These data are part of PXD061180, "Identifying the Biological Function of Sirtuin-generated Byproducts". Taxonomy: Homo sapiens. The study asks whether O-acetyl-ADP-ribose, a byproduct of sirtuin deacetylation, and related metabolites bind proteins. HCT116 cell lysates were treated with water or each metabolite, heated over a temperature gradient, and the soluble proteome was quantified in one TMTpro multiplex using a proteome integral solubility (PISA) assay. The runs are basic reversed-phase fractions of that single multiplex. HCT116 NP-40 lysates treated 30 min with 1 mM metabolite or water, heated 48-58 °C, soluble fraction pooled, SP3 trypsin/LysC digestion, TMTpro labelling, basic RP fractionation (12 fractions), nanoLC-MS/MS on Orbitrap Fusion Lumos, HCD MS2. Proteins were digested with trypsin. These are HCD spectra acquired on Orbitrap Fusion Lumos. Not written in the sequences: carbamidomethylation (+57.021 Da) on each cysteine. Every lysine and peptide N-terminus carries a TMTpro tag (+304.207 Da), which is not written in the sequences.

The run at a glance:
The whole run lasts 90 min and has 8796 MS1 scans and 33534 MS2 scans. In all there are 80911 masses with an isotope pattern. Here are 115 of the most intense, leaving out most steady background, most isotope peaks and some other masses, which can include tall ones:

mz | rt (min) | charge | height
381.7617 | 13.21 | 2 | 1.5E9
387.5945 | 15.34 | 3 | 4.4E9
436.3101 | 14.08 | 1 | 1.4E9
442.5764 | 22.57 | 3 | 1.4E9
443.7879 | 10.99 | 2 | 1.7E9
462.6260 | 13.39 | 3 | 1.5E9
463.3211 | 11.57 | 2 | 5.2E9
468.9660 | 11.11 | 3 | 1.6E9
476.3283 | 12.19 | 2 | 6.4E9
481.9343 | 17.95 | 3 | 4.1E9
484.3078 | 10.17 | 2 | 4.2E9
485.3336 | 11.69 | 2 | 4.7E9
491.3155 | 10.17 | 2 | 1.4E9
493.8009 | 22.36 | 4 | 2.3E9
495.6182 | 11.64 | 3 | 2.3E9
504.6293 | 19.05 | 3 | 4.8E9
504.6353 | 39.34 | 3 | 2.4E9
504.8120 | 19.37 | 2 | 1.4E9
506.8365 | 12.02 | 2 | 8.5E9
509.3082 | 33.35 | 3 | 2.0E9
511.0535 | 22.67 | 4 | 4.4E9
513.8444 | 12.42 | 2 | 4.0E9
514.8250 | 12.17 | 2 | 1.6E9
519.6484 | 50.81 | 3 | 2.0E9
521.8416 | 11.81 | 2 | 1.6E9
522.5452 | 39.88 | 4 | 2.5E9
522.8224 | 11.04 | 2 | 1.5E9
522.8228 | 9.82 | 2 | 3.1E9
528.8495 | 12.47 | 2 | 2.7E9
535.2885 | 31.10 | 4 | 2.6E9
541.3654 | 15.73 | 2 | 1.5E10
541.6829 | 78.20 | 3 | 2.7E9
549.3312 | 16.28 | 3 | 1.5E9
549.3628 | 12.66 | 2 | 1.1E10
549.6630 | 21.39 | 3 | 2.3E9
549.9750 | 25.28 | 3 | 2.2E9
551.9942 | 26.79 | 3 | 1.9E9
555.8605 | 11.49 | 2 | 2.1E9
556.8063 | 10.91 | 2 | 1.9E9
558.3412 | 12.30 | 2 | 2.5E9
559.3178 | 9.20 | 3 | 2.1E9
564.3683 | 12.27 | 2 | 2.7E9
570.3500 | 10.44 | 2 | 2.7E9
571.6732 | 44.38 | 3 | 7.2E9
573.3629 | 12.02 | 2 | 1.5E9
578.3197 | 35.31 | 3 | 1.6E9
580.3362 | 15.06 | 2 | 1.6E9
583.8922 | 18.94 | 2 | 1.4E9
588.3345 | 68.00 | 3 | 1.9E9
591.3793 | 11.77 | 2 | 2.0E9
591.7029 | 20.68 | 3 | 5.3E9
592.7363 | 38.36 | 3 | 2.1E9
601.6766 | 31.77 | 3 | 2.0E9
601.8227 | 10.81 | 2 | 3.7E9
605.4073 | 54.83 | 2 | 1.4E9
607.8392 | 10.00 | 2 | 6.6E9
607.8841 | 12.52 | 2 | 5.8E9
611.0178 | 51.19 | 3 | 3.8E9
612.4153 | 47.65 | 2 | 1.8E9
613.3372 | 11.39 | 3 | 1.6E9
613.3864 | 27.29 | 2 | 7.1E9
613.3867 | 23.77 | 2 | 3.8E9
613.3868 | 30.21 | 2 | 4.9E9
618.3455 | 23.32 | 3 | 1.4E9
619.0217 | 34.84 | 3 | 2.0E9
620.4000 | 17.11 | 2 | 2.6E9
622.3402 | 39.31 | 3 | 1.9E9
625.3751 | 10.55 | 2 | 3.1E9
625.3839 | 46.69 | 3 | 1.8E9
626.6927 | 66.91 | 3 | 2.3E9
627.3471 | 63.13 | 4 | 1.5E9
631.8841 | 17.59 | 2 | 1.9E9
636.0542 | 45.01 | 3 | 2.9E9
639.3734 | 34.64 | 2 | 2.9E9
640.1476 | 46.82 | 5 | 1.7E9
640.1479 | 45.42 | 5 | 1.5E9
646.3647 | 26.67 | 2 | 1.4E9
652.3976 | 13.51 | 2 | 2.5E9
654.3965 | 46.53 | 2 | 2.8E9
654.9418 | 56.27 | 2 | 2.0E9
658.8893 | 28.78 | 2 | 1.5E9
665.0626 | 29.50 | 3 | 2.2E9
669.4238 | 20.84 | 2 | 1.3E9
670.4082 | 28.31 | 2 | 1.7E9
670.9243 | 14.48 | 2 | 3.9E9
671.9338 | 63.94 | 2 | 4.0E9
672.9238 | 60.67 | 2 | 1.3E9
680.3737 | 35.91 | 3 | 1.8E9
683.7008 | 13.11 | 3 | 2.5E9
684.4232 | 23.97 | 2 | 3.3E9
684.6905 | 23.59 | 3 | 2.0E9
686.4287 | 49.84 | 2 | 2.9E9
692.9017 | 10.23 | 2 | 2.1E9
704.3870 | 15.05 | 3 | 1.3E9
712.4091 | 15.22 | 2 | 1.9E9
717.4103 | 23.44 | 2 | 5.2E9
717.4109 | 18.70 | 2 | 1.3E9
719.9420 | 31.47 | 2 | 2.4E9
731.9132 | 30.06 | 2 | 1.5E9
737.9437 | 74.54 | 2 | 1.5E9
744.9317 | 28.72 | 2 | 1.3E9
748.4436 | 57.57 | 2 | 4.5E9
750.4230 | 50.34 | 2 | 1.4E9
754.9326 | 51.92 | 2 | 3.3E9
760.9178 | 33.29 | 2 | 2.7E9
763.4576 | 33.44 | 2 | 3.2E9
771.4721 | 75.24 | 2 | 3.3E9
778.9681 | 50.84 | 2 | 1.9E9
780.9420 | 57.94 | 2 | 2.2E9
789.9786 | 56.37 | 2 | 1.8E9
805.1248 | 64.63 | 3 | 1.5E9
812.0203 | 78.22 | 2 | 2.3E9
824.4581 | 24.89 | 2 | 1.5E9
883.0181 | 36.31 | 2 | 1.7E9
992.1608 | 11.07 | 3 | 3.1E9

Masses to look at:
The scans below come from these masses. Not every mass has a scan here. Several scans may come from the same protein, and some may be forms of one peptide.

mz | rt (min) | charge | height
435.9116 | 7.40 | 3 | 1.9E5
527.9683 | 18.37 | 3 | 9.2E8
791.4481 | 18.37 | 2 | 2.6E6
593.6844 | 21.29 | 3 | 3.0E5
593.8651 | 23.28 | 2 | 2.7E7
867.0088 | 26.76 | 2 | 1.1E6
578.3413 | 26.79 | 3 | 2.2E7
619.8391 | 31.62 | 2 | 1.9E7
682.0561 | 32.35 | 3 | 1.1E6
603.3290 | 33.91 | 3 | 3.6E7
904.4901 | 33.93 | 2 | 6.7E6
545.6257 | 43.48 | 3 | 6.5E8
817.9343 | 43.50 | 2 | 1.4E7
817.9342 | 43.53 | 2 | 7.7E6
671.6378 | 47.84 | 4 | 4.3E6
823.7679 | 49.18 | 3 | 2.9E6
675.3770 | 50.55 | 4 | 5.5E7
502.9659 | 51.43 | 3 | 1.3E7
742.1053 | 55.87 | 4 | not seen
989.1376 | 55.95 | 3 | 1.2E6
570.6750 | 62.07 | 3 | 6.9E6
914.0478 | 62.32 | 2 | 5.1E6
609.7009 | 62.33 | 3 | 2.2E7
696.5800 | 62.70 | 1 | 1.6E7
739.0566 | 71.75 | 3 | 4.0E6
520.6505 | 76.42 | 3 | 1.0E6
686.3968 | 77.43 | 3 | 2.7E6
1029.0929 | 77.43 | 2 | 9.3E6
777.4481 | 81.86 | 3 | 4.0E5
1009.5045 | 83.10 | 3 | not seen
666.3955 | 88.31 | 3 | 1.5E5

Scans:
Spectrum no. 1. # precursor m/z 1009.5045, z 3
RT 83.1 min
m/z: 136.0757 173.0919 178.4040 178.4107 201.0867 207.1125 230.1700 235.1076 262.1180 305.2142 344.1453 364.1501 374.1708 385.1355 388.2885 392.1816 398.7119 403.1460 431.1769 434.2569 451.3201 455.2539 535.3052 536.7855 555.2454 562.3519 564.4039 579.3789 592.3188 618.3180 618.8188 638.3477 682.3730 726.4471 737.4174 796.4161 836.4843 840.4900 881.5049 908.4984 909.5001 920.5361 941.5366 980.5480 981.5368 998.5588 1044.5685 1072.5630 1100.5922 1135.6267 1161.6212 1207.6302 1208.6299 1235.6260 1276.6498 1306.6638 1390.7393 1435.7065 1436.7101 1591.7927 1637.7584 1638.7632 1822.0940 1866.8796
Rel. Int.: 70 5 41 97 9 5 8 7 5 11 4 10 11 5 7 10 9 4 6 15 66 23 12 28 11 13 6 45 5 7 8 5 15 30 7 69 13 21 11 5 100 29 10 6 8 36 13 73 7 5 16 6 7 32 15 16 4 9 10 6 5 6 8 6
Ion assignments: 909.50 is b5, 1072.56 is b6, 136.08 is Imm-Y, 796.42 is b4, 451.32 is y1, 579.38 is y2, 998.56 is y6, 1235.63 is b7, 726.45 is y3, 840.49 is y4, 1306.66 is b8, 1161.62 is y7, 682.37 is b3, 1276.65 is y8, 434.26 is b1, 562.35 is y2-NH3, 1044.57 is a6, 535.31 is b2, 305.21 is cleaved tag, 881.50 is a5, 392.18 is int(LDY), 1436.71 is b9 iso1, 941.54 is y5, 364.15 is int(YAE), 201.09 is int(AE), 1435.71 is b9, 981.54 is y6-NH3, 235.11 is int(YA), 1208.63 is a7 iso1, 980.55 is y6-H2O, 1207.63 is a7, 1638.76 is b11 iso1, 1591.79 is y11, 431.18 is int(SDLD), 1637.76 is b11, 207.11 is int(YA-CO), 262.12 is int(FN), 173.09 is int(AE-CO), 344.15 is int(DLD), 403.15 is int(AESD)
Proposed peptides:
1) ETFNLYYAESDLDYGTNFQK | almost certain

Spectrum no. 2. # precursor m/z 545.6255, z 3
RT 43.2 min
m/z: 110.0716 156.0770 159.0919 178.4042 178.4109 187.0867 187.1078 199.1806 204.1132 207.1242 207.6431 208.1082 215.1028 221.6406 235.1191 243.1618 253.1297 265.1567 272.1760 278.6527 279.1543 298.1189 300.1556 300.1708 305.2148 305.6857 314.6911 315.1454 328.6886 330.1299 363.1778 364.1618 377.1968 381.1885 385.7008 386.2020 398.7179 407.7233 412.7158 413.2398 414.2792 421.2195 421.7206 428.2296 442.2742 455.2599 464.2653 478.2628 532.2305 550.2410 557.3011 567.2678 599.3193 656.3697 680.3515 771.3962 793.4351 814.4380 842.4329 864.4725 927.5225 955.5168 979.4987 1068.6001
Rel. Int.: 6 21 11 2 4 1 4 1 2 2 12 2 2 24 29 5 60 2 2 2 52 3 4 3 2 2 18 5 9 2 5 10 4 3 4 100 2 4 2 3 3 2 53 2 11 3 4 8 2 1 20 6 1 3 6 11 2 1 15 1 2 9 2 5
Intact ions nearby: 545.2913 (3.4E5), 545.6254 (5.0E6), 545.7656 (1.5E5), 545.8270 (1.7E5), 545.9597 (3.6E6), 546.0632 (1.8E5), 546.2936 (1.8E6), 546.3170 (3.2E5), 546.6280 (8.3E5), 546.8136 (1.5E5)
Ion assignments: 386.20 is b4++, 253.13 is y2, 421.72 is b5++, 279.15 is b2++, 235.12 is y2-H2O, 221.64 is b1++, 156.08 is y1, 557.30 is b2, 842.43 is b5, 442.27 is b1, 771.40 is b4, 159.09 is Imm-W, 364.16 is y3-NH3, 328.69 is b3++, 955.52 is b6, 478.26 is b6++, 567.27 is y4, 110.07 is Imm-H, 680.35 is y5, 363.18 is y3-H2O, 315.15 is int(WQ), 1068.60 is b7, 377.20 is b4-H2O++, 300.16 is int(DAL), 187.11 is int(DV-CO), 300.17 is int(LW), 381.19 is y3, 414.28 is a1, 413.24 is int(DALL), 656.37 is b3, 793.44 is y6, 305.21 is cleaved tag, 215.10 is int(DV), 979.50 is y8, 428.23 is int(LWQ), 412.72 is b5-H2O++, 927.52 is a6, 272.18 is int(LW-CO), 330.13 is int(DVD), 864.47 is y7, 550.24 is y4-NH3, 814.44 is a5
Proposed peptides:
1) HDVDALLWQPH | almost certain

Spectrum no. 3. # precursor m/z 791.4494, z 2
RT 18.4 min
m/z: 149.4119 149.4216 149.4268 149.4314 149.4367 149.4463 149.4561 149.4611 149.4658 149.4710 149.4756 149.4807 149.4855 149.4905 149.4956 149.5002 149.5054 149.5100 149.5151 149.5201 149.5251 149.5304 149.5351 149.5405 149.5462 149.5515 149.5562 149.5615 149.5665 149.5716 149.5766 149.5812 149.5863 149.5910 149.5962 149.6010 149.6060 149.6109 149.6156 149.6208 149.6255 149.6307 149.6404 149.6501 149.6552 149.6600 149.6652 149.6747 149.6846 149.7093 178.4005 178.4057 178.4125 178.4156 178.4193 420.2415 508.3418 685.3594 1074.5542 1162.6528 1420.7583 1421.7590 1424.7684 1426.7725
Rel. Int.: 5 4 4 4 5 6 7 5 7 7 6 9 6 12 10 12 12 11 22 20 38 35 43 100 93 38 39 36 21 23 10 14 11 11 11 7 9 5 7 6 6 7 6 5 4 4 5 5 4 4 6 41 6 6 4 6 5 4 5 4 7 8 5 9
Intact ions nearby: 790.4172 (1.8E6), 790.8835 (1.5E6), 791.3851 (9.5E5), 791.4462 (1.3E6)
Ion assignments: 420.24 is b1, 508.34 is y2, 1074.55 is b6, 685.36 is b3, 1162.65 is y7
Proposed peptides:
1) DHQFLEGK | highly likely

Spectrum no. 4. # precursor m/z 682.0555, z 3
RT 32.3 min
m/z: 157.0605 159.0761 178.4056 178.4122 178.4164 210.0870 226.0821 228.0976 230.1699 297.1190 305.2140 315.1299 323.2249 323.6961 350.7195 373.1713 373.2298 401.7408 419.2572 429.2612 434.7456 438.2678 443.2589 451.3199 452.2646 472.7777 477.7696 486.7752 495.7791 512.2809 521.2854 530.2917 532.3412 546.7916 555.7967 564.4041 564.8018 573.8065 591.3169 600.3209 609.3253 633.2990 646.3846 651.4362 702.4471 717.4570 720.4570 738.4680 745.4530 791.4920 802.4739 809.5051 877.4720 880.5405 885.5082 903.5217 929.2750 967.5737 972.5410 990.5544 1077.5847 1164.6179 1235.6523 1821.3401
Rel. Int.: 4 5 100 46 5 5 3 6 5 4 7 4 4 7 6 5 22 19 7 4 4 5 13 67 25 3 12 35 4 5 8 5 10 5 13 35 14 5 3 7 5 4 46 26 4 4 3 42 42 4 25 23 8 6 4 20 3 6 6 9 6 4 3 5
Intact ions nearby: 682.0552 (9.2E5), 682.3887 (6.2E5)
Ion assignments: 451.32 is y1, 646.38 is b3, 745.45 is b4, 738.47 is y4, 564.40 is y2, 651.44 is y3, 802.47 is b5, 809.51 is y5, 903.52 is b6, 532.34 is b2, 990.55 is b7, 419.26 is b1, 305.21 is cleaved tag, 967.57 is y7, 972.54 is b7-H2O, 880.54 is y6, 1077.58 is b8, 159.08 is int(GT), 885.51 is b6-H2O, 791.49 is y5-H2O, 1164.62 is b9, 717.46 is a4, 720.46 is y4-H2O, 1235.65 is b10
Proposed peptides:
1) NLNVGTSSSAASSLK | almost certain

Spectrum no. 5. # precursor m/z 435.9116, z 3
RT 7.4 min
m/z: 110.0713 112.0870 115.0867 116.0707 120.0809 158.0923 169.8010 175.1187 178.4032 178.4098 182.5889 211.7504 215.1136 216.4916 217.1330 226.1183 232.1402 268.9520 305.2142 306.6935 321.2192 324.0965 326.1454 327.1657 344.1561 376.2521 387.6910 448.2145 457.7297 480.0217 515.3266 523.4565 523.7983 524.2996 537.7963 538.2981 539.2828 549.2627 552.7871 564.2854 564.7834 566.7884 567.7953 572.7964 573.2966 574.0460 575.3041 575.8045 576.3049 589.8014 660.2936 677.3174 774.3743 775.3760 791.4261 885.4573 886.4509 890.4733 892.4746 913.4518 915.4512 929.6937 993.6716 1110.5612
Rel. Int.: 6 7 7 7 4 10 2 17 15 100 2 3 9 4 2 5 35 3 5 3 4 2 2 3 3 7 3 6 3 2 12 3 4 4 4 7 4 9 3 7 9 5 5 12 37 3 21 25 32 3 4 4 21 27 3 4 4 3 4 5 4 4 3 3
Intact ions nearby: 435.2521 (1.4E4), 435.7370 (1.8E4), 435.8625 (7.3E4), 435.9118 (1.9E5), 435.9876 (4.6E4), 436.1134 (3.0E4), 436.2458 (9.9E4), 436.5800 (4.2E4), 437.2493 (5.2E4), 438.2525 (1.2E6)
Ion assignments: 232.14 is y2, 774.37 is y7, 175.12 is y1, 515.33 is b2-NH3, 158.09 is y1-NH3, 549.26 is y5, 215.11 is y2-NH3, 376.25 is b1, 112.09 is Imm-R-NH3, 448.21 is y4, 305.21 is cleaved tag, 913.45 is y8-NH3, 537.80 is b7++, 660.29 is y6-NH3, 677.32 is y6, 387.69 is y7++, 344.16 is y3-NH3, 327.17 is int(PQT), 306.69 is b3-NH3++
Proposed peptides:
1) ARPQTSEGR | almost certain

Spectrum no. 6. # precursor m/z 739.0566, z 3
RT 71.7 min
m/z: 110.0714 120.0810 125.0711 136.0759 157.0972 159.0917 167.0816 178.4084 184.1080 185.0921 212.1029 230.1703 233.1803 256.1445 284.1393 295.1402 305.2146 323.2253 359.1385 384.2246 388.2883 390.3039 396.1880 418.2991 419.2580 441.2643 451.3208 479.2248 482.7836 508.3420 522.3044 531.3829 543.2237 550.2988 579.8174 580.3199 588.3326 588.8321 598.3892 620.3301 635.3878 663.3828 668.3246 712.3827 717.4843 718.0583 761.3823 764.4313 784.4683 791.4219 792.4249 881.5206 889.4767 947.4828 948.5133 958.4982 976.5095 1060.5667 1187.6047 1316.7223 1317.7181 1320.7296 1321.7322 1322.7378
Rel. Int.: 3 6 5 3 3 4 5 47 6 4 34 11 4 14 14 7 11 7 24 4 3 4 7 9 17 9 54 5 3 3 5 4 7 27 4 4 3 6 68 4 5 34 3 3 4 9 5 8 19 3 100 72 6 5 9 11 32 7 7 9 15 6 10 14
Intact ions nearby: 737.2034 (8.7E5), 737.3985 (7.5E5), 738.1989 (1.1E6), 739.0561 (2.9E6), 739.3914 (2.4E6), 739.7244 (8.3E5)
Ion assignments: 792.42 is b4, 881.52 is y4, 598.39 is y2, 451.32 is y1, 663.38 is b3, 212.10 is int(PN), 976.51 is b6, 550.30 is b2, 359.14 is int(PNM[Oxidation]), 784.47 is y3, 419.26 is b1, 256.14 is int(PW-CO), 284.14 is int(PW), 958.50 is b6-H2O, 305.21 is cleaved tag, 441.26 is y4++, 948.51 is a6, 764.43 is a4, 1187.60 is b8, 543.22 is int(PSPNM[Oxidation]), 396.19 is int(PSPN), 889.48 is b5, 120.08 is Imm-F, 184.11 is int(PN-CO), 635.39 is a3, 522.30 is a2, 167.08 is int(PS-H2O), 159.09 is Imm-W, 185.09 is int(PS), 620.33 is y7++, 384.22 is y3-NH3++, 157.10 is int(PS-CO), 588.33 is y7-CH4SO++
Proposed peptides:
1) NMLEPSPNM[Oxidation]PWFK | almost certain

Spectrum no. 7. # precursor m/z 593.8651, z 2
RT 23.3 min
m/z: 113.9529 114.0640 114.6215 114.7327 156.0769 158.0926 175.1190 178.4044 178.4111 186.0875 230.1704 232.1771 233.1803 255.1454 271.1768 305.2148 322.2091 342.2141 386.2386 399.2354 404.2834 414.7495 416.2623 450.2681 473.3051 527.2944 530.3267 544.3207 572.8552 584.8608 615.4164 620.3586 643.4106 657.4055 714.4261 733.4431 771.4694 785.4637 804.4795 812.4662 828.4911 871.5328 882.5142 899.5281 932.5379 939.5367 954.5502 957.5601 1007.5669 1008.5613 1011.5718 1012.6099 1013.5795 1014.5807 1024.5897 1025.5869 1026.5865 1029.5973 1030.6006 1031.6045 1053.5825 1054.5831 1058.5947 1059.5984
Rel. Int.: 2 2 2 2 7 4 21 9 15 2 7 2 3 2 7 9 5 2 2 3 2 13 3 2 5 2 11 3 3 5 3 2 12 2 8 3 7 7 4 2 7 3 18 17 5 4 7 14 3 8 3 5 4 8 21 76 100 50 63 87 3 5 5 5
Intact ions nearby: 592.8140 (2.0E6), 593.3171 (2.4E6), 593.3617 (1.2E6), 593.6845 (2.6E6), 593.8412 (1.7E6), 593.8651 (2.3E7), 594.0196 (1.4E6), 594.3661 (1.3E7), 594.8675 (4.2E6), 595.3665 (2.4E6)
Ion assignments: 175.12 is y1, 899.53 is b7, 643.41 is b4, 530.33 is b3, 305.21 is cleaved tag, 714.43 is y7, 771.47 is b5, 828.49 is b6, 271.18 is y2-NH3, 785.46 is y8, 473.31 is b2, 584.86 is p-H2O++, 1012.61 is b8, 158.09 is y1-NH3, 416.26 is y4, 544.32 is y5, 399.24 is y4-NH3, 871.53 is a7, 615.42 is a4, 527.29 is y5-NH3, 657.41 is y6, 342.21 is y3-NH3
Proposed peptides:
1) PAGLQGALR | almost certain

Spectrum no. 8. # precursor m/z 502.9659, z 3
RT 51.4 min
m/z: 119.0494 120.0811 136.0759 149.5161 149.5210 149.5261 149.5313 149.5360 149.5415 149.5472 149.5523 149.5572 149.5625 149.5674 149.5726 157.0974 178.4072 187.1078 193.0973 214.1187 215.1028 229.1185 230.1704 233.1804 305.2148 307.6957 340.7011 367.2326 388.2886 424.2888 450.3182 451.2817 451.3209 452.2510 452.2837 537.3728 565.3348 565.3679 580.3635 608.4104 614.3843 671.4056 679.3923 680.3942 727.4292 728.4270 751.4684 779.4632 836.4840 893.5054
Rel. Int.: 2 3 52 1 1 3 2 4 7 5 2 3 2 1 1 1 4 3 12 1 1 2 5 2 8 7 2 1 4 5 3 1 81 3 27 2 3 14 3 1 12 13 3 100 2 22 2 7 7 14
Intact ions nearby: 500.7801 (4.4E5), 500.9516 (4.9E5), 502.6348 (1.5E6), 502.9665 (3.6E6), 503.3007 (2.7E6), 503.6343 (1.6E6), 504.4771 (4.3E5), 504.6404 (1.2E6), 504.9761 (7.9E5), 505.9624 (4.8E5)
Ion assignments: 680.39 is b3, 451.32 is y1, 136.08 is Imm-Y, 452.28 is b1, 728.43 is y4, 893.51 is b6, 565.37 is b2, 671.41 is y3, 614.38 is y2, 305.21 is cleaved tag, 307.70 is y2++, 836.48 is b5, 779.46 is b4, 424.29 is a1, 187.11 is int(DV-CO), 120.08 is Imm-F, 751.47 is a4, 229.12 is int(ID), 537.37 is a2, 157.10 is int(VG), 214.12 is int(VGG), 215.10 is int(DV)
Proposed peptides:
1) FIDVGGYK | almost certain

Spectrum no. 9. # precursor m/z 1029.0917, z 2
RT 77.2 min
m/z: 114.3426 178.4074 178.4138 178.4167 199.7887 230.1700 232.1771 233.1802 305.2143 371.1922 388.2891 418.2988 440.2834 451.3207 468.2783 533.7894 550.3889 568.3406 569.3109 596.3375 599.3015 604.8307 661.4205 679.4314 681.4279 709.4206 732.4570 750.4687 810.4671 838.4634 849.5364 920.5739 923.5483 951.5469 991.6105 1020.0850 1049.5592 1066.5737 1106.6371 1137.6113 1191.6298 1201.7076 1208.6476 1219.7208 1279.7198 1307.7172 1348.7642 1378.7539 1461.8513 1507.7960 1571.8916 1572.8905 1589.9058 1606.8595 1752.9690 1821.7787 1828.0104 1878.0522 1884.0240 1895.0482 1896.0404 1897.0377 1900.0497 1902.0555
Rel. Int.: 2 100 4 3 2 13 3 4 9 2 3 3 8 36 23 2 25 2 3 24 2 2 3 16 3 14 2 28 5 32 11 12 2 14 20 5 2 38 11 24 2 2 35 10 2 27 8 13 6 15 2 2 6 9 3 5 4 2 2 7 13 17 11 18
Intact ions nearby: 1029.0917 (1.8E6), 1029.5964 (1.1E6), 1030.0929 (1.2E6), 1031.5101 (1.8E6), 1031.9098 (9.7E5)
Ion assignments: 1066.57 is b6, 451.32 is y1, 1208.65 is b8, 838.46 is b4, 750.47 is y4, 1307.72 is b9, 550.39 is y2, 1137.61 is b7, 596.34 is b2, 468.28 is b1, 991.61 is y7, 679.43 is y3, 1507.80 is b11, 709.42 is b3, 951.55 is b5, 1378.75 is b10, 920.57 is y6, 1106.64 is y8, 849.54 is y5, 1219.72 is y9, 305.21 is cleaved tag, 1606.86 is b12, 440.28 is a1, 1348.76 is y10, 1589.91 is y12, 1461.85 is y11, 1020.09 is p-H2O++, 810.47 is a4, 661.42 is y3-H2O, 681.43 is a3, 1279.72 is a9, 371.19 is int(QLE), 568.34 is a2, 1572.89 is y12-NH3, 732.46 is y4-H2O, 1571.89 is y12-H2O, 1201.71 is y9-H2O, 923.55 is a5, 1191.63 is b8-NH3
Proposed peptides:
1) YQLELDAAVAEVK | almost certain

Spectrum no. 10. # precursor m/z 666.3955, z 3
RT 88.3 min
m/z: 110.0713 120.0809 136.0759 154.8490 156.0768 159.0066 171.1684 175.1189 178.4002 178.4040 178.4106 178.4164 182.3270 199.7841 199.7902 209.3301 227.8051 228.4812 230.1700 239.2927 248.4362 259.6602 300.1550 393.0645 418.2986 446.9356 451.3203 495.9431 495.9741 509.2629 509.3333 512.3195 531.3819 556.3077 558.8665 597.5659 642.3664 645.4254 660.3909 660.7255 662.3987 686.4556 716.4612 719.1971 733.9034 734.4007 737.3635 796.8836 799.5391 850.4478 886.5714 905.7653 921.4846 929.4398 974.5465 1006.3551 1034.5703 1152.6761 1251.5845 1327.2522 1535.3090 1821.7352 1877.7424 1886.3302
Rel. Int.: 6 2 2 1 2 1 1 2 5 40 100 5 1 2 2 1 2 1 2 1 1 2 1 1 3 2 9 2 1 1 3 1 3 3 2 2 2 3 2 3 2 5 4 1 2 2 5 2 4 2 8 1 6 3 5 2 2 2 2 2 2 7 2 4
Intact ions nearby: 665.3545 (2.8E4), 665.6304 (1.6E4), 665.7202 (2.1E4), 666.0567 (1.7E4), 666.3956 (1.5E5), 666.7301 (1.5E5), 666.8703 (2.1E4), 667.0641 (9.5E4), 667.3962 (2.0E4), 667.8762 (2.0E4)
Ion assignments: 886.57 is y8, 110.07 is Imm-H, 974.55 is b6, 686.46 is y6, 799.54 is y7, 716.46 is b4, 418.30 is b1, 645.43 is b3, 556.31 is b7++, 660.73 is p-NH3+++, 531.38 is b2, 1152.68 is y10, 734.40 is y13++ iso1, 175.12 is y1, 660.39 is p-H2O+++, 733.90 is y13++, 512.32 is y9++
Proposed peptides:
1) LLNAEEHSIATLLLR | almost certain

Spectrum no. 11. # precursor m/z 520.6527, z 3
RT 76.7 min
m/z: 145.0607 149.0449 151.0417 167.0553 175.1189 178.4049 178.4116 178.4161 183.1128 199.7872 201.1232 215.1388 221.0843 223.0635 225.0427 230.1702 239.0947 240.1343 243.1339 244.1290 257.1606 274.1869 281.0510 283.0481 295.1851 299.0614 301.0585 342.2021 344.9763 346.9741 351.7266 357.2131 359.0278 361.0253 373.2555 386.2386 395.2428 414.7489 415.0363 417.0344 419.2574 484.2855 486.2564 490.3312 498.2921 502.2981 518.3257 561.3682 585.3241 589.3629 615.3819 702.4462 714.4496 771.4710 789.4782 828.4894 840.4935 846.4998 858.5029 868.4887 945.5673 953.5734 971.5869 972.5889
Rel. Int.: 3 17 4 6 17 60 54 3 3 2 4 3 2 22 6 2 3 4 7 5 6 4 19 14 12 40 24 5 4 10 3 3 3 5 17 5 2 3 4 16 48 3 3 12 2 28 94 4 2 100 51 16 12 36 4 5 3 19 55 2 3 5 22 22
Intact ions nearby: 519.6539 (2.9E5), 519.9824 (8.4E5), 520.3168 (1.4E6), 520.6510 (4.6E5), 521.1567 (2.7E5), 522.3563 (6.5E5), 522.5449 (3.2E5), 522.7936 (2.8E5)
Ion assignments: 589.36 is b3, 518.33 is b2, 858.50 is y8, 615.38 is y5, 419.26 is b1, 771.47 is y7, 502.30 is y4, 972.59 is y9 iso1, 971.59 is y9, 846.50 is b6, 373.26 is y3, 175.12 is y1, 702.45 is b4, 490.33 is a2, 714.45 is y6, 243.13 is int(LE), 257.16 is y2-NH3, 828.49 is b6-H2O, 386.24 is y7++, 342.20 is int(VLE), 244.13 is int(SGV), 953.57 is y9-H2O, 561.37 is a3, 789.48 is b5, 201.12 is int(LS), 274.19 is y2, 484.29 is y4-H2O, 215.14 is int(LE-CO), 357.21 is int(LSGV), 840.49 is y8-H2O, 945.57 is b7, 183.11 is int(LS-H2O), 145.06 is int(SG)
Proposed peptides:
1) NVALSGVLEVVR | almost certain

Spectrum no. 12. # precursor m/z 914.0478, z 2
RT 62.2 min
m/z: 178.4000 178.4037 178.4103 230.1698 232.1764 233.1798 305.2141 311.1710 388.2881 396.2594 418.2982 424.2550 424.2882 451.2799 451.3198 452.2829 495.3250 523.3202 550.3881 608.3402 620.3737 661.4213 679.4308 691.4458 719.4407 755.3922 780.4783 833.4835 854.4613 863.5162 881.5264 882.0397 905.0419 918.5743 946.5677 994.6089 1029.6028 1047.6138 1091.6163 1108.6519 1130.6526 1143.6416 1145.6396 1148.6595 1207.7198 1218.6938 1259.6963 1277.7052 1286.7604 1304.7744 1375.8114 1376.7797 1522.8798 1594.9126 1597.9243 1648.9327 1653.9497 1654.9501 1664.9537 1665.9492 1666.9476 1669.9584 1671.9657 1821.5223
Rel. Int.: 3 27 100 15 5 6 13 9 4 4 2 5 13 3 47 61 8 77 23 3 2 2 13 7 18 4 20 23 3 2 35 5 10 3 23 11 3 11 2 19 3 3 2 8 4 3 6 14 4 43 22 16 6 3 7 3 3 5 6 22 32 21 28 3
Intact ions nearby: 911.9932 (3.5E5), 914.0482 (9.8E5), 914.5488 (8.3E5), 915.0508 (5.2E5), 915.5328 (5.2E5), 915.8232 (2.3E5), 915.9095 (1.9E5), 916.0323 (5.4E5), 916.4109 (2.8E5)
Ion assignments: 523.32 is b2, 452.28 is b1, 451.32 is y1, 1304.77 is y9, 881.53 is y5, 833.48 is b5, 946.57 is b6, 550.39 is y2, 1375.81 is y10, 780.48 is y4, 1108.65 is y7, 719.44 is b4, 1376.78 is b10, 1277.71 is b9, 305.21 is cleaved tag, 424.29 is a1, 679.43 is y3, 994.61 is y6, 1047.61 is b7, 905.04 is p-H2O++, 311.17 is int(PVN), 1148.66 is b8, 495.33 is a2, 691.45 is a4, 1259.70 is b9-H2O, 424.26 is int(PVNI), 1207.72 is y8, 1286.76 is y9-H2O, 1130.65 is b8-H2O, 918.57 is a6, 1029.60 is b7-H2O, 863.52 is y5-H2O, 1091.62 is y7-NH3, 661.42 is y3-H2O, 620.37 is b3
Proposed peptides:
1) FAPVNITTEVK | almost certain

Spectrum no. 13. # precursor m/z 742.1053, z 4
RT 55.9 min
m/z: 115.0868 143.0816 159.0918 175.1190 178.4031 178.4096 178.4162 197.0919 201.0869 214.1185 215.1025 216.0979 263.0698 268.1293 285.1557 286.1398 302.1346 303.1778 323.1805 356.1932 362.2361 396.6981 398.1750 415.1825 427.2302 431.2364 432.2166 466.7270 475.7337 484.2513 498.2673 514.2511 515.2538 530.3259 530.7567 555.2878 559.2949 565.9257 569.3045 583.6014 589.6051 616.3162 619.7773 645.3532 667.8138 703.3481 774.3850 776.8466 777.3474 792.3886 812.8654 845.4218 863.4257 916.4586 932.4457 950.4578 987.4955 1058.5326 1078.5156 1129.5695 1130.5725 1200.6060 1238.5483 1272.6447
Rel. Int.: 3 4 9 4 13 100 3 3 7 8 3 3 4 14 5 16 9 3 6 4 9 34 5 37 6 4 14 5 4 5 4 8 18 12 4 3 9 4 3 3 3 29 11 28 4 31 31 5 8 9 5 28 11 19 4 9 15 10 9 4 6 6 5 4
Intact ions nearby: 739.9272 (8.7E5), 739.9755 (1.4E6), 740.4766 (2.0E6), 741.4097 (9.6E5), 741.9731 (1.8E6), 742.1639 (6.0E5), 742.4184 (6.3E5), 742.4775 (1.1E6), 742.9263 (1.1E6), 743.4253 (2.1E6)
Ion assignments: 703.35 is y7, 774.39 is y8, 616.32 is y6, 845.42 is y9, 645.35 is b4, 916.46 is y10, 987.50 is y11, 530.33 is b3, 863.43 is b6, 1058.53 is y12, 1078.52 is b8, 559.29 is y5, 792.39 is b5, 159.09 is Imm-W, 950.46 is b7, 362.24 is b1, 214.12 is int(AAA), 1200.61 is y14, 1130.57 is y13 iso1, 285.16 is int(AAAA), 1238.55 is b9, 263.07 is int(DM[Oxidation]), 1129.57 is y13, 932.45 is b7-H2O, 431.24 is y3, 175.12 is y1, 143.08 is int(AA), 216.10 is int(SQ), 115.09 is int(AA-CO), 303.18 is y2
Proposed peptides:
1) GPADM[Oxidation]ASQCWGAAAAAAAAAAASGGAQQR | almost certain

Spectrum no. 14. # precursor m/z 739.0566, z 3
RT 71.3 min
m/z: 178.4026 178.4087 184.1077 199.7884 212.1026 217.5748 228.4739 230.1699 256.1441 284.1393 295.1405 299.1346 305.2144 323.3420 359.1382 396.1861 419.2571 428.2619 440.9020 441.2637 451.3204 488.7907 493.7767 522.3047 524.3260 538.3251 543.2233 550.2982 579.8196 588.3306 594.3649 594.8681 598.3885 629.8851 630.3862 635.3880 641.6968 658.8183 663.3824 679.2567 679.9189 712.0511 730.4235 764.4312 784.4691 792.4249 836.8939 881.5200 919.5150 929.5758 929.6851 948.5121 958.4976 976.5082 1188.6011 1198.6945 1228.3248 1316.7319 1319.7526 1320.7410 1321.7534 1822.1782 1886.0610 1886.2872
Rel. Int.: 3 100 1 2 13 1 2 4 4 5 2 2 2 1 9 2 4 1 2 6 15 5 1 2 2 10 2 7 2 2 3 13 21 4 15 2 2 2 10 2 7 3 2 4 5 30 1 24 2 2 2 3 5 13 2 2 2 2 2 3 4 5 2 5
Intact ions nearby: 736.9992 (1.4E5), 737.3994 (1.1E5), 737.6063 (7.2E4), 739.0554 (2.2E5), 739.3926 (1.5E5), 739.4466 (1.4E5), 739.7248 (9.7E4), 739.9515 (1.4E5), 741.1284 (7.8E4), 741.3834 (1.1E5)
The same precursor as scan 6 and at about the same time. Shared peaks include scan 6's b3, b4, b6, y1, y2, y3, y4 and y4++.
Ion assignments: 792.42 is b4, 881.52 is y4, 598.39 is y2, 451.32 is y1, 976.51 is b6, 663.38 is b3, 359.14 is int(PNM[Oxidation]), 550.30 is b2, 441.26 is y4++, 958.50 is b6-H2O, 784.47 is y3, 764.43 is a4, 419.26 is b1, 948.51 is a6, 396.19 is int(PSPN), 635.39 is a3, 305.21 is cleaved tag, 543.22 is int(PSPNM[Oxidation]), 522.30 is a2, 299.13 is int(SPN)
Proposed peptides:
1) NMLEPSPNM[Oxidation]PWFK | highly likely

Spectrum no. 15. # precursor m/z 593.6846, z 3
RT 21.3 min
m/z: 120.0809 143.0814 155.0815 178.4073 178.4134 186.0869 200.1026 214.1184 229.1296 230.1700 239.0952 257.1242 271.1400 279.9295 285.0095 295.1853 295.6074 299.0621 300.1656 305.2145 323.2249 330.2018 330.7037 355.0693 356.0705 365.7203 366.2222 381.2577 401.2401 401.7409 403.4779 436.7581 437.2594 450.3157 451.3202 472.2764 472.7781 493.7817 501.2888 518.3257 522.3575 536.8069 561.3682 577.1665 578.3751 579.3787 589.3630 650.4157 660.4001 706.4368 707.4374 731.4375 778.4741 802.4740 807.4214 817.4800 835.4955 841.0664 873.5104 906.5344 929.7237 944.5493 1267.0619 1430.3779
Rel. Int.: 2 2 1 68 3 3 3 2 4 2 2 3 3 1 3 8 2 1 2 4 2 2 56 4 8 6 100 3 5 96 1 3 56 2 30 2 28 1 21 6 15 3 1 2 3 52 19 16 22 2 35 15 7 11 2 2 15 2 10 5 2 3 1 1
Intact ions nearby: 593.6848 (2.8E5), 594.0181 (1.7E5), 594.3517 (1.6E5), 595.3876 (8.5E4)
Ion assignments: 579.38 is y3, 707.44 is y5, 451.32 is y1, 660.40 is b5, 589.36 is b4, 650.42 is y4, 731.44 is b6, 522.36 is y2, 835.50 is y7, 802.47 is b7, 873.51 is b8, 778.47 is y6, 518.33 is b3, 906.53 is y8, 305.21 is cleaved tag, 257.12 is int(AGAG), 944.55 is b9, 271.14 is int(AAAG), 200.10 is int(AAG), 186.09 is int(GAG), 214.12 is int(AAA), 561.37 is y3-H2O
Proposed peptides:
1) AAAAAAAAAGAGAGAK | almost certain

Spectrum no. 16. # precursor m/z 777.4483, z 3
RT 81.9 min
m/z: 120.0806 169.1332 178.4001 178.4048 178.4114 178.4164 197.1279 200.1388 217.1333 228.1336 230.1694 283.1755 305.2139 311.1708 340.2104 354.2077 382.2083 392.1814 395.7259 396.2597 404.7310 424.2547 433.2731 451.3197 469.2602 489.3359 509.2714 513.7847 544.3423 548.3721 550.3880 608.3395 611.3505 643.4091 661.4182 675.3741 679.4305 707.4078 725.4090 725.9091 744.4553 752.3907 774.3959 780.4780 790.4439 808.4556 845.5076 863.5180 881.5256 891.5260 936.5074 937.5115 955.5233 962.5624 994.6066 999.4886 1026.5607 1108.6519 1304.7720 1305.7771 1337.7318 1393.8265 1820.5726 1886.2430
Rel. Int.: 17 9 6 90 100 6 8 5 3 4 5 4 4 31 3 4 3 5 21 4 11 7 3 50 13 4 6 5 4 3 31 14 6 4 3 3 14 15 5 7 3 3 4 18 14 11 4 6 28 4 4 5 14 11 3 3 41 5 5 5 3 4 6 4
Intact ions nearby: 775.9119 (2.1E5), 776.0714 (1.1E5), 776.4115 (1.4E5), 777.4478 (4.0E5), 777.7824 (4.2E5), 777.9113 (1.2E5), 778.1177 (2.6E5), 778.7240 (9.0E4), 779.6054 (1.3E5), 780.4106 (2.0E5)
Relative to scan 12, the neutral mass is about 503.24 Da heavier. Recurring here: that scan's y1, y2, y3, y4, y5, y6, y7 and y9. Moved by the same mass: scan 12's b1 to 955.52 (b6 here), b2 to 1026.56 (b7 here).
Ion assignments: 451.32 is y1, 1026.56 is b7, 550.39 is y2, 311.17 is int(PVN), 881.53 is y5, 780.48 is y4, 120.08 is Imm-F, 707.41 is b4, 608.34 is b3, 679.43 is y3, 955.52 is b6, 790.44 is b5-H2O, 808.46 is b5, 962.56 is b7-CH4SO, 169.13 is int(PV-CO), 197.13 is int(PV), 424.25 is int(PVNI), 509.27 is b2, 863.52 is y5-H2O, 1305.78 is y9 iso1, 937.51 is b6-H2O, 1304.77 is y9, 1108.65 is y7, 200.14 is int(NI-CO), 228.13 is int(NI), 643.41 is b4-CH4SO, 891.53 is b6-CH4SO, 544.34 is b3-CH4SO, 305.21 is cleaved tag, 744.46 is b5-CH4SO, 661.42 is y3-H2O, 382.21 is int(APVN), 994.61 is y6
Proposed peptides:
1) GM[Oxidation]VVTFAPVNITTEVK | almost certain

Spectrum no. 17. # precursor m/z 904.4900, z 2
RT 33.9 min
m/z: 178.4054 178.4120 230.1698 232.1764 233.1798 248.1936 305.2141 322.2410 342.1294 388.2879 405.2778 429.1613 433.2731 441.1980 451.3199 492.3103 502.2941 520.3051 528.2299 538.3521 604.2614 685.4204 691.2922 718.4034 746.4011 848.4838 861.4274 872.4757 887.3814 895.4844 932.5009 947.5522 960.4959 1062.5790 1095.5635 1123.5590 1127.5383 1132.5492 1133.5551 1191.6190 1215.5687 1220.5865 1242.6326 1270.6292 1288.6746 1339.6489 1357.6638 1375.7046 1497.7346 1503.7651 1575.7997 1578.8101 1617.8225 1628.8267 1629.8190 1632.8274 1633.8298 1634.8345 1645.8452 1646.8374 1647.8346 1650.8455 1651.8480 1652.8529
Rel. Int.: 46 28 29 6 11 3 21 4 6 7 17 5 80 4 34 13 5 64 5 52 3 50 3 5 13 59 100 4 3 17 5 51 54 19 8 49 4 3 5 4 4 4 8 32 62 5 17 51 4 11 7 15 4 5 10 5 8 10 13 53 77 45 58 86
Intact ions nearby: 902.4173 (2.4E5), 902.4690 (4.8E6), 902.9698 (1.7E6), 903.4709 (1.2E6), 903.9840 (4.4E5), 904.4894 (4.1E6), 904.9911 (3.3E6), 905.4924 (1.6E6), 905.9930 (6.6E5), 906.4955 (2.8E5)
Ion assignments: 861.43 is b5, 433.27 is b1, 520.31 is b2, 1288.67 is y8, 848.48 is y4, 960.50 is b6, 538.35 is y2, 1375.70 is y9, 947.55 is y5, 685.42 is y3, 1123.56 is b7, 451.32 is y1, 1270.63 is b8, 305.21 is cleaved tag, 1062.58 is y6, 405.28 is a1, 895.48 is p-H2O++, 1357.66 is b9, 746.40 is b4, 492.31 is a2, 1242.63 is a8, 1095.56 is a7, 342.13 is int(PED), 1339.65 is b9-H2O, 429.16 is int(SPED), 718.40 is a4, 502.29 is b2-H2O, 932.50 is a6, 441.20 is int(PEDV), 1191.62 is y7, 604.26 is int(PEDVY)
Proposed peptides:
1) QSPEDVYFSK | almost certain

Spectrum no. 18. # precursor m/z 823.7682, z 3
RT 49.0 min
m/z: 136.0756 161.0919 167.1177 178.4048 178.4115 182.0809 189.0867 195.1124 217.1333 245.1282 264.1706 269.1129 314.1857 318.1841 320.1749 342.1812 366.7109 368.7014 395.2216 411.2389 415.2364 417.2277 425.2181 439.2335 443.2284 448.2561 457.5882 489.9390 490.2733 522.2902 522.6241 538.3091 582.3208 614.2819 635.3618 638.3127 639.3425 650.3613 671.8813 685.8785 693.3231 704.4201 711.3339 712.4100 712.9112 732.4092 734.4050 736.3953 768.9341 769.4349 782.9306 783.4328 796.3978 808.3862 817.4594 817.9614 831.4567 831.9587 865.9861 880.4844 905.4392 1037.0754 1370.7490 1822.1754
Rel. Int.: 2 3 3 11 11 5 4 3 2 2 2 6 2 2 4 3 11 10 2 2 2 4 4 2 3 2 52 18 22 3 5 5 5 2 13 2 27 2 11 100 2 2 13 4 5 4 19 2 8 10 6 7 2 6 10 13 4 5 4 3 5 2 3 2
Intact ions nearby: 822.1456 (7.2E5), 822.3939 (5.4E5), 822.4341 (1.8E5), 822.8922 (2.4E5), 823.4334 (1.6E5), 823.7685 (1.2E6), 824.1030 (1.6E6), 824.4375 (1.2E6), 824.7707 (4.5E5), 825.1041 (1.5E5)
Ion assignments: none
Proposed peptides: no reliable match

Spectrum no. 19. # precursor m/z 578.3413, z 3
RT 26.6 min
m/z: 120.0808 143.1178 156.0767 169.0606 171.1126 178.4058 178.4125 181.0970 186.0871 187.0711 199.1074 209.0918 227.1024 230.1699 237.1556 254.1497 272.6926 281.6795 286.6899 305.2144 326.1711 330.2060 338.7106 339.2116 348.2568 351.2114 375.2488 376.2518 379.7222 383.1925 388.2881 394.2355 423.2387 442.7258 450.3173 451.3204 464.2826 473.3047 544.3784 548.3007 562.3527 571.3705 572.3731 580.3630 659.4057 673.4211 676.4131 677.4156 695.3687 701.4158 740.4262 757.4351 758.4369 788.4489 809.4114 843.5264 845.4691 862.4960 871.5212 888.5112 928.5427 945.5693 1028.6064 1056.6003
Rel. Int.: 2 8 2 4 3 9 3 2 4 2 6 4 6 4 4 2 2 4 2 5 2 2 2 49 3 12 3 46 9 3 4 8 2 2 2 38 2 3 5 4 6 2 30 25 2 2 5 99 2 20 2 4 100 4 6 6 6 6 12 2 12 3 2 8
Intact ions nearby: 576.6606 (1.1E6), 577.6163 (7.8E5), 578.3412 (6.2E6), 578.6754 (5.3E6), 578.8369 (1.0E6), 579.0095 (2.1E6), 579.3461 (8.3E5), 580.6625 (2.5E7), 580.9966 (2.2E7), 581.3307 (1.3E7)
Ion assignments: 758.44 is b5, 677.42 is y3, 339.21 is y3++, 376.25 is b1, 451.32 is y1, 572.37 is b3, 580.36 is y2, 701.42 is b4, 928.54 is b7, 871.52 is b6, 1056.60 is b8, 143.12 is int(GI-CO), 394.24 is y4-H2O++, 862.50 is y5, 562.35 is y2-H2O, 199.11 is int(PE-CO), 845.47 is y5-NH3, 227.10 is int(PE), 843.53 is a6, 544.38 is a3, 305.21 is cleaved tag, 186.09 is int(GQ), 169.06 is int(EG-H2O), 281.68 is y2-H2O++, 209.09 is int(PE-H2O), 788.45 is y4-NH3, 171.11 is int(GI), 473.30 is b2, 383.19 is int(PVEG), 348.26 is a1, 187.07 is int(EG), 326.17 is int(PVE), 740.43 is b5-H2O, 673.42 is a4, 1028.61 is a8, 659.41 is y3-H2O, 330.21 is y3-H2O++, 423.24 is y5-NH3++
Proposed peptides:
1) APVEGIGQPEK | almost certain

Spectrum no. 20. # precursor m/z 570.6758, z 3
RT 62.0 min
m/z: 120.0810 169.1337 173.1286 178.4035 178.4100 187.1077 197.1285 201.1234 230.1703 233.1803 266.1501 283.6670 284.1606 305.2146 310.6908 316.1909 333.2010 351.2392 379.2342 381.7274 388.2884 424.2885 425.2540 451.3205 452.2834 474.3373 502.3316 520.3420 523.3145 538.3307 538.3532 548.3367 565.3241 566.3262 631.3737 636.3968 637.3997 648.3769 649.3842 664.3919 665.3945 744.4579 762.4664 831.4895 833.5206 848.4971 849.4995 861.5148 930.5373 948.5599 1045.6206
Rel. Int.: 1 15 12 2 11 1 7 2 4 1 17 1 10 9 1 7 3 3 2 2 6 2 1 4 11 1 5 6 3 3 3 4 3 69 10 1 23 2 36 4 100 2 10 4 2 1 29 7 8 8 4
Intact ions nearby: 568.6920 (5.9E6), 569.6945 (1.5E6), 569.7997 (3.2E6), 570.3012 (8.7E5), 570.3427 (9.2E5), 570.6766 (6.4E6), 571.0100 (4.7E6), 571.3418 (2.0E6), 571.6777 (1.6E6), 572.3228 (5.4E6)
Ion assignments: 665.39 is b3, 566.33 is b2, 649.38 is y3, 849.50 is y5, 637.40 is a3, 266.15 is int(PVS-H2O), 169.13 is int(VP-CO), 173.13 is int(SL-CO), 452.28 is b1, 631.37 is y3-H2O, 284.16 is int(PVS), 762.47 is y4, 305.21 is cleaved tag, 930.54 is b6-H2O, 316.19 is y3-H2O++, 861.51 is b5, 197.13 is int(VP), 520.34 is y2, 502.33 is y2-H2O, 831.49 is y5-H2O, 451.32 is y1, 1045.62 is y7, 538.33 is a2, 523.31 is y7++, 833.52 is a5, 744.46 is y4-H2O, 201.12 is int(SL), 424.29 is a1, 120.08 is Imm-F, 425.25 is y5++, 187.11 is int(VS)
Proposed peptides:
1) FNVPVSLES[Dehydrated]K | more likely than not
2) FNVPVSLE[Dehydrated]SK | less likely
The site of the modification is ambiguous.

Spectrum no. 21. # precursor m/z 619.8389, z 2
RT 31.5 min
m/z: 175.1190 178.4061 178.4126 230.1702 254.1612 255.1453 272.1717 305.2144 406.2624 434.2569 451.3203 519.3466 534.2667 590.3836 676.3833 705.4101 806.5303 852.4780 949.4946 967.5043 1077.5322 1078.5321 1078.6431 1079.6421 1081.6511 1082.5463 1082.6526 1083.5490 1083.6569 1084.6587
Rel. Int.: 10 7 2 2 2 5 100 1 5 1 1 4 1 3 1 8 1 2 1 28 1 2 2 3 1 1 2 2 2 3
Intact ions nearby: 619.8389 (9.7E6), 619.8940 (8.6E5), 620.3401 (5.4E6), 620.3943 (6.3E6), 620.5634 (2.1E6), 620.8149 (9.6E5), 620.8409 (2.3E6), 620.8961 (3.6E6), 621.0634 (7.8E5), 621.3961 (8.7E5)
Ion assignments: 272.17 is y2, 967.50 is b6, 175.12 is y1, 705.41 is b4, 255.15 is y2-NH3, 406.26 is b1, 519.35 is b2, 590.38 is b3, 254.16 is y2-H2O, 852.48 is b5, 305.21 is cleaved tag, 534.27 is y4, 949.49 is b6-H2O
Proposed peptides:
1) TLADFDPR | almost certain

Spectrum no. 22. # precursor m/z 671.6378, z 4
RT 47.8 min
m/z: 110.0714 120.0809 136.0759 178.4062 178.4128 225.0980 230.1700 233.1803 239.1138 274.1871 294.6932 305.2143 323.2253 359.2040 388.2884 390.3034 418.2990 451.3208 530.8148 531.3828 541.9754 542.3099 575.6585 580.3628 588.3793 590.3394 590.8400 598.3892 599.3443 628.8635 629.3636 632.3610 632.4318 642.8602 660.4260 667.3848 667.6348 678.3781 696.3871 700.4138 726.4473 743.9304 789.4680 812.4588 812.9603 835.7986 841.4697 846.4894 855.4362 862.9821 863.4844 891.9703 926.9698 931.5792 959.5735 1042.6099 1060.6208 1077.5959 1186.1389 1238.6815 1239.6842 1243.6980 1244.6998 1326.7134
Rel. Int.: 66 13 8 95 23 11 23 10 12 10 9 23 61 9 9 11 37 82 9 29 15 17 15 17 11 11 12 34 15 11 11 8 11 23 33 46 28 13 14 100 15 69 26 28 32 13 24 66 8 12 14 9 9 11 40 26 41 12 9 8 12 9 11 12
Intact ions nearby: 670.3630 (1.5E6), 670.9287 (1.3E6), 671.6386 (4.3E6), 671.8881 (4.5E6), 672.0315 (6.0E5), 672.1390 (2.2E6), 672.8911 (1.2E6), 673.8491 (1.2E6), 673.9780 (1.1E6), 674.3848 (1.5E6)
Ion assignments: none
Proposed peptides: none found

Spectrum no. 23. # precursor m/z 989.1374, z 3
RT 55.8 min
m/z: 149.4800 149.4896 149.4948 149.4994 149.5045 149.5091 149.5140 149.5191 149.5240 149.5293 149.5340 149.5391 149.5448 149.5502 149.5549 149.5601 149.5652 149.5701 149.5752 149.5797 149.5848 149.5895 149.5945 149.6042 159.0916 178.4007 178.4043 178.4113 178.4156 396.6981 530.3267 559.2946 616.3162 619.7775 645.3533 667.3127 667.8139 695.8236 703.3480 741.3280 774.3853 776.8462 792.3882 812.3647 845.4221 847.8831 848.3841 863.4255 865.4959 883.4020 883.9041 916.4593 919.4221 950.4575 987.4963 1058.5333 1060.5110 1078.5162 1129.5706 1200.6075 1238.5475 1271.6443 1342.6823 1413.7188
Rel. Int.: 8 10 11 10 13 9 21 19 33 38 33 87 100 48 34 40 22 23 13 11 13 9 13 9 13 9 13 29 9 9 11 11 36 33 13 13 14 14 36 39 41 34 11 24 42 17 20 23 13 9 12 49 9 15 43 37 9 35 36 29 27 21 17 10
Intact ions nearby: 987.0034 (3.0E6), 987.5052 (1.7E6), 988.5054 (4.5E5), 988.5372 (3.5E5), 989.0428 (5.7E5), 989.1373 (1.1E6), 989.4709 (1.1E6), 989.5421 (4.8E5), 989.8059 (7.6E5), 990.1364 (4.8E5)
Same neutral mass as scan 13, at another charge and at about the same time. Recurring here: that scan's y7, y8, y9, y10, y11, y12, y13 and y14.
Ion assignments: 916.46 is y10, 987.50 is y11, 845.42 is y9, 774.39 is y8, 1058.53 is y12, 1129.57 is y13, 616.32 is y6, 703.35 is y7, 1078.52 is b8, 1200.61 is y14, 1238.55 is b9, 863.43 is b6, 1271.64 is y15, 1342.68 is y16, 950.46 is b7, 159.09 is Imm-W, 645.35 is b4, 792.39 is b5, 530.33 is b3, 559.29 is y5, 1413.72 is y17, 1060.51 is b8-H2O
Proposed peptides:
1) GPADM[Oxidation]ASQCWGAAAAAAAAAAASGGAQQR | almost certain

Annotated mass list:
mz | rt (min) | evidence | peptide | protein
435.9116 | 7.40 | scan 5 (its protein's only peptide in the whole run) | ARPQTSEGR | KDF1 (or a close relative) (rests on one peptide)
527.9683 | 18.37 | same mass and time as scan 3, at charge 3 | DHQFLEGK | NUDCD1
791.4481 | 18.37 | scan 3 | DHQFLEGK | NUDCD1
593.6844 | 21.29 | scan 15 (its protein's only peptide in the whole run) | AAAAAAAAAGAGAGAK | SLC12A2 (rests on one peptide)
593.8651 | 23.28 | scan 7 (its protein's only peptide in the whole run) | PAGLQGALR | DHODH (rests on one peptide)
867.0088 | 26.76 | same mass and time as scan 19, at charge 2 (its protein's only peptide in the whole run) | APVEGIGQPEK | SPRYD4 (rests on one peptide)
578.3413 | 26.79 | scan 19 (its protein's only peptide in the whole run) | APVEGIGQPEK | SPRYD4 (rests on one peptide)
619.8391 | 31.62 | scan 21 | TLADFDPR | EPHA2
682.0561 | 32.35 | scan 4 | NLNVGTSSSAASSLK | ARID1A (or a close relative)
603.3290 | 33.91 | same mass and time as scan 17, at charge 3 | QSPEDVYFSK | EPHA2
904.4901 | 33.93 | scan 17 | QSPEDVYFSK | EPHA2
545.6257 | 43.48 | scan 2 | HDVDALLWQPH | NUDCD1
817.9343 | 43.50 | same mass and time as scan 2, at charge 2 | HDVDALLWQPH | NUDCD1
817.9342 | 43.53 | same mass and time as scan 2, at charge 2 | HDVDALLWQPH | NUDCD1
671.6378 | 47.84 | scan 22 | unknown | -
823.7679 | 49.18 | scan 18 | unknown | -
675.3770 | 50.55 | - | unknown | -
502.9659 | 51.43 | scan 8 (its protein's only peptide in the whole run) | FIDVGGYK | PPP1R10 (rests on one peptide)
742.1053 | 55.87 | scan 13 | GPADM[Oxidation]ASQCWGAAAAAAAAAAASGGAQQR | ARID1A
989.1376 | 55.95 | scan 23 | GPADM[Oxidation]ASQCWGAAAAAAAAAAASGGAQQR | ARID1A
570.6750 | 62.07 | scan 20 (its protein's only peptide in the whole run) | FNVPVSLES[Dehydrated]K (site uncertain) | SARNP (rests on one peptide)
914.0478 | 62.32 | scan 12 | FAPVNITTEVK | EEF1A2
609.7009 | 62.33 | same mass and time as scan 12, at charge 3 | FAPVNITTEVK | EEF1A2
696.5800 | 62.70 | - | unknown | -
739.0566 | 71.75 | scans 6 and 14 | NMLEPSPNM[Oxidation]PWFK | EEF1A2
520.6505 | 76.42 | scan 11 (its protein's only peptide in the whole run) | NVALSGVLEVVR | TRIM65 (rests on one peptide)
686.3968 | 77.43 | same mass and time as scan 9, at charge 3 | YQLELDAAVAEVK | NUDCD1
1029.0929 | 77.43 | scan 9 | YQLELDAAVAEVK | NUDCD1
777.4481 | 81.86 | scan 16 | GM[Oxidation]VVTFAPVNITTEVK | EEF1A2
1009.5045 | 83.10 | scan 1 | ETFNLYYAESDLDYGTNFQK | EPHA2
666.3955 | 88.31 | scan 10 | LLNAEEHSIATLLLR | NUDCD1

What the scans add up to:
- Scans 1, 17 and 21: 3 peptides of Ephrin type-A receptor 2 (EPHA2, P29317). These scans cover residues 117-136, 569-578 and 883-890 of its 976 residues.
- Scans 2, 3, 9 and 10: 4 peptides of NudC domain-containing protein 1 (NUDCD1, Q96RS6). These scans cover residues 33-45, 172-186, 317-324 and 459-469 of its 583 residues.
- Scans 4, 13 and 23: 2 peptides of AT-rich interactive domain-containing protein 1A (ARID1A, O14497). These scans cover residues 328-356 and 1079-1093 of its 2285 residues. 1 of the peptides could also come from a close relative.
- Scans 6, 12, 14 and 16: 3 peptides of Elongation factor 1-alpha 2 (EEF1A2, Q05639). These scans cover residues 200-212 and 275-290 of its 463 residues.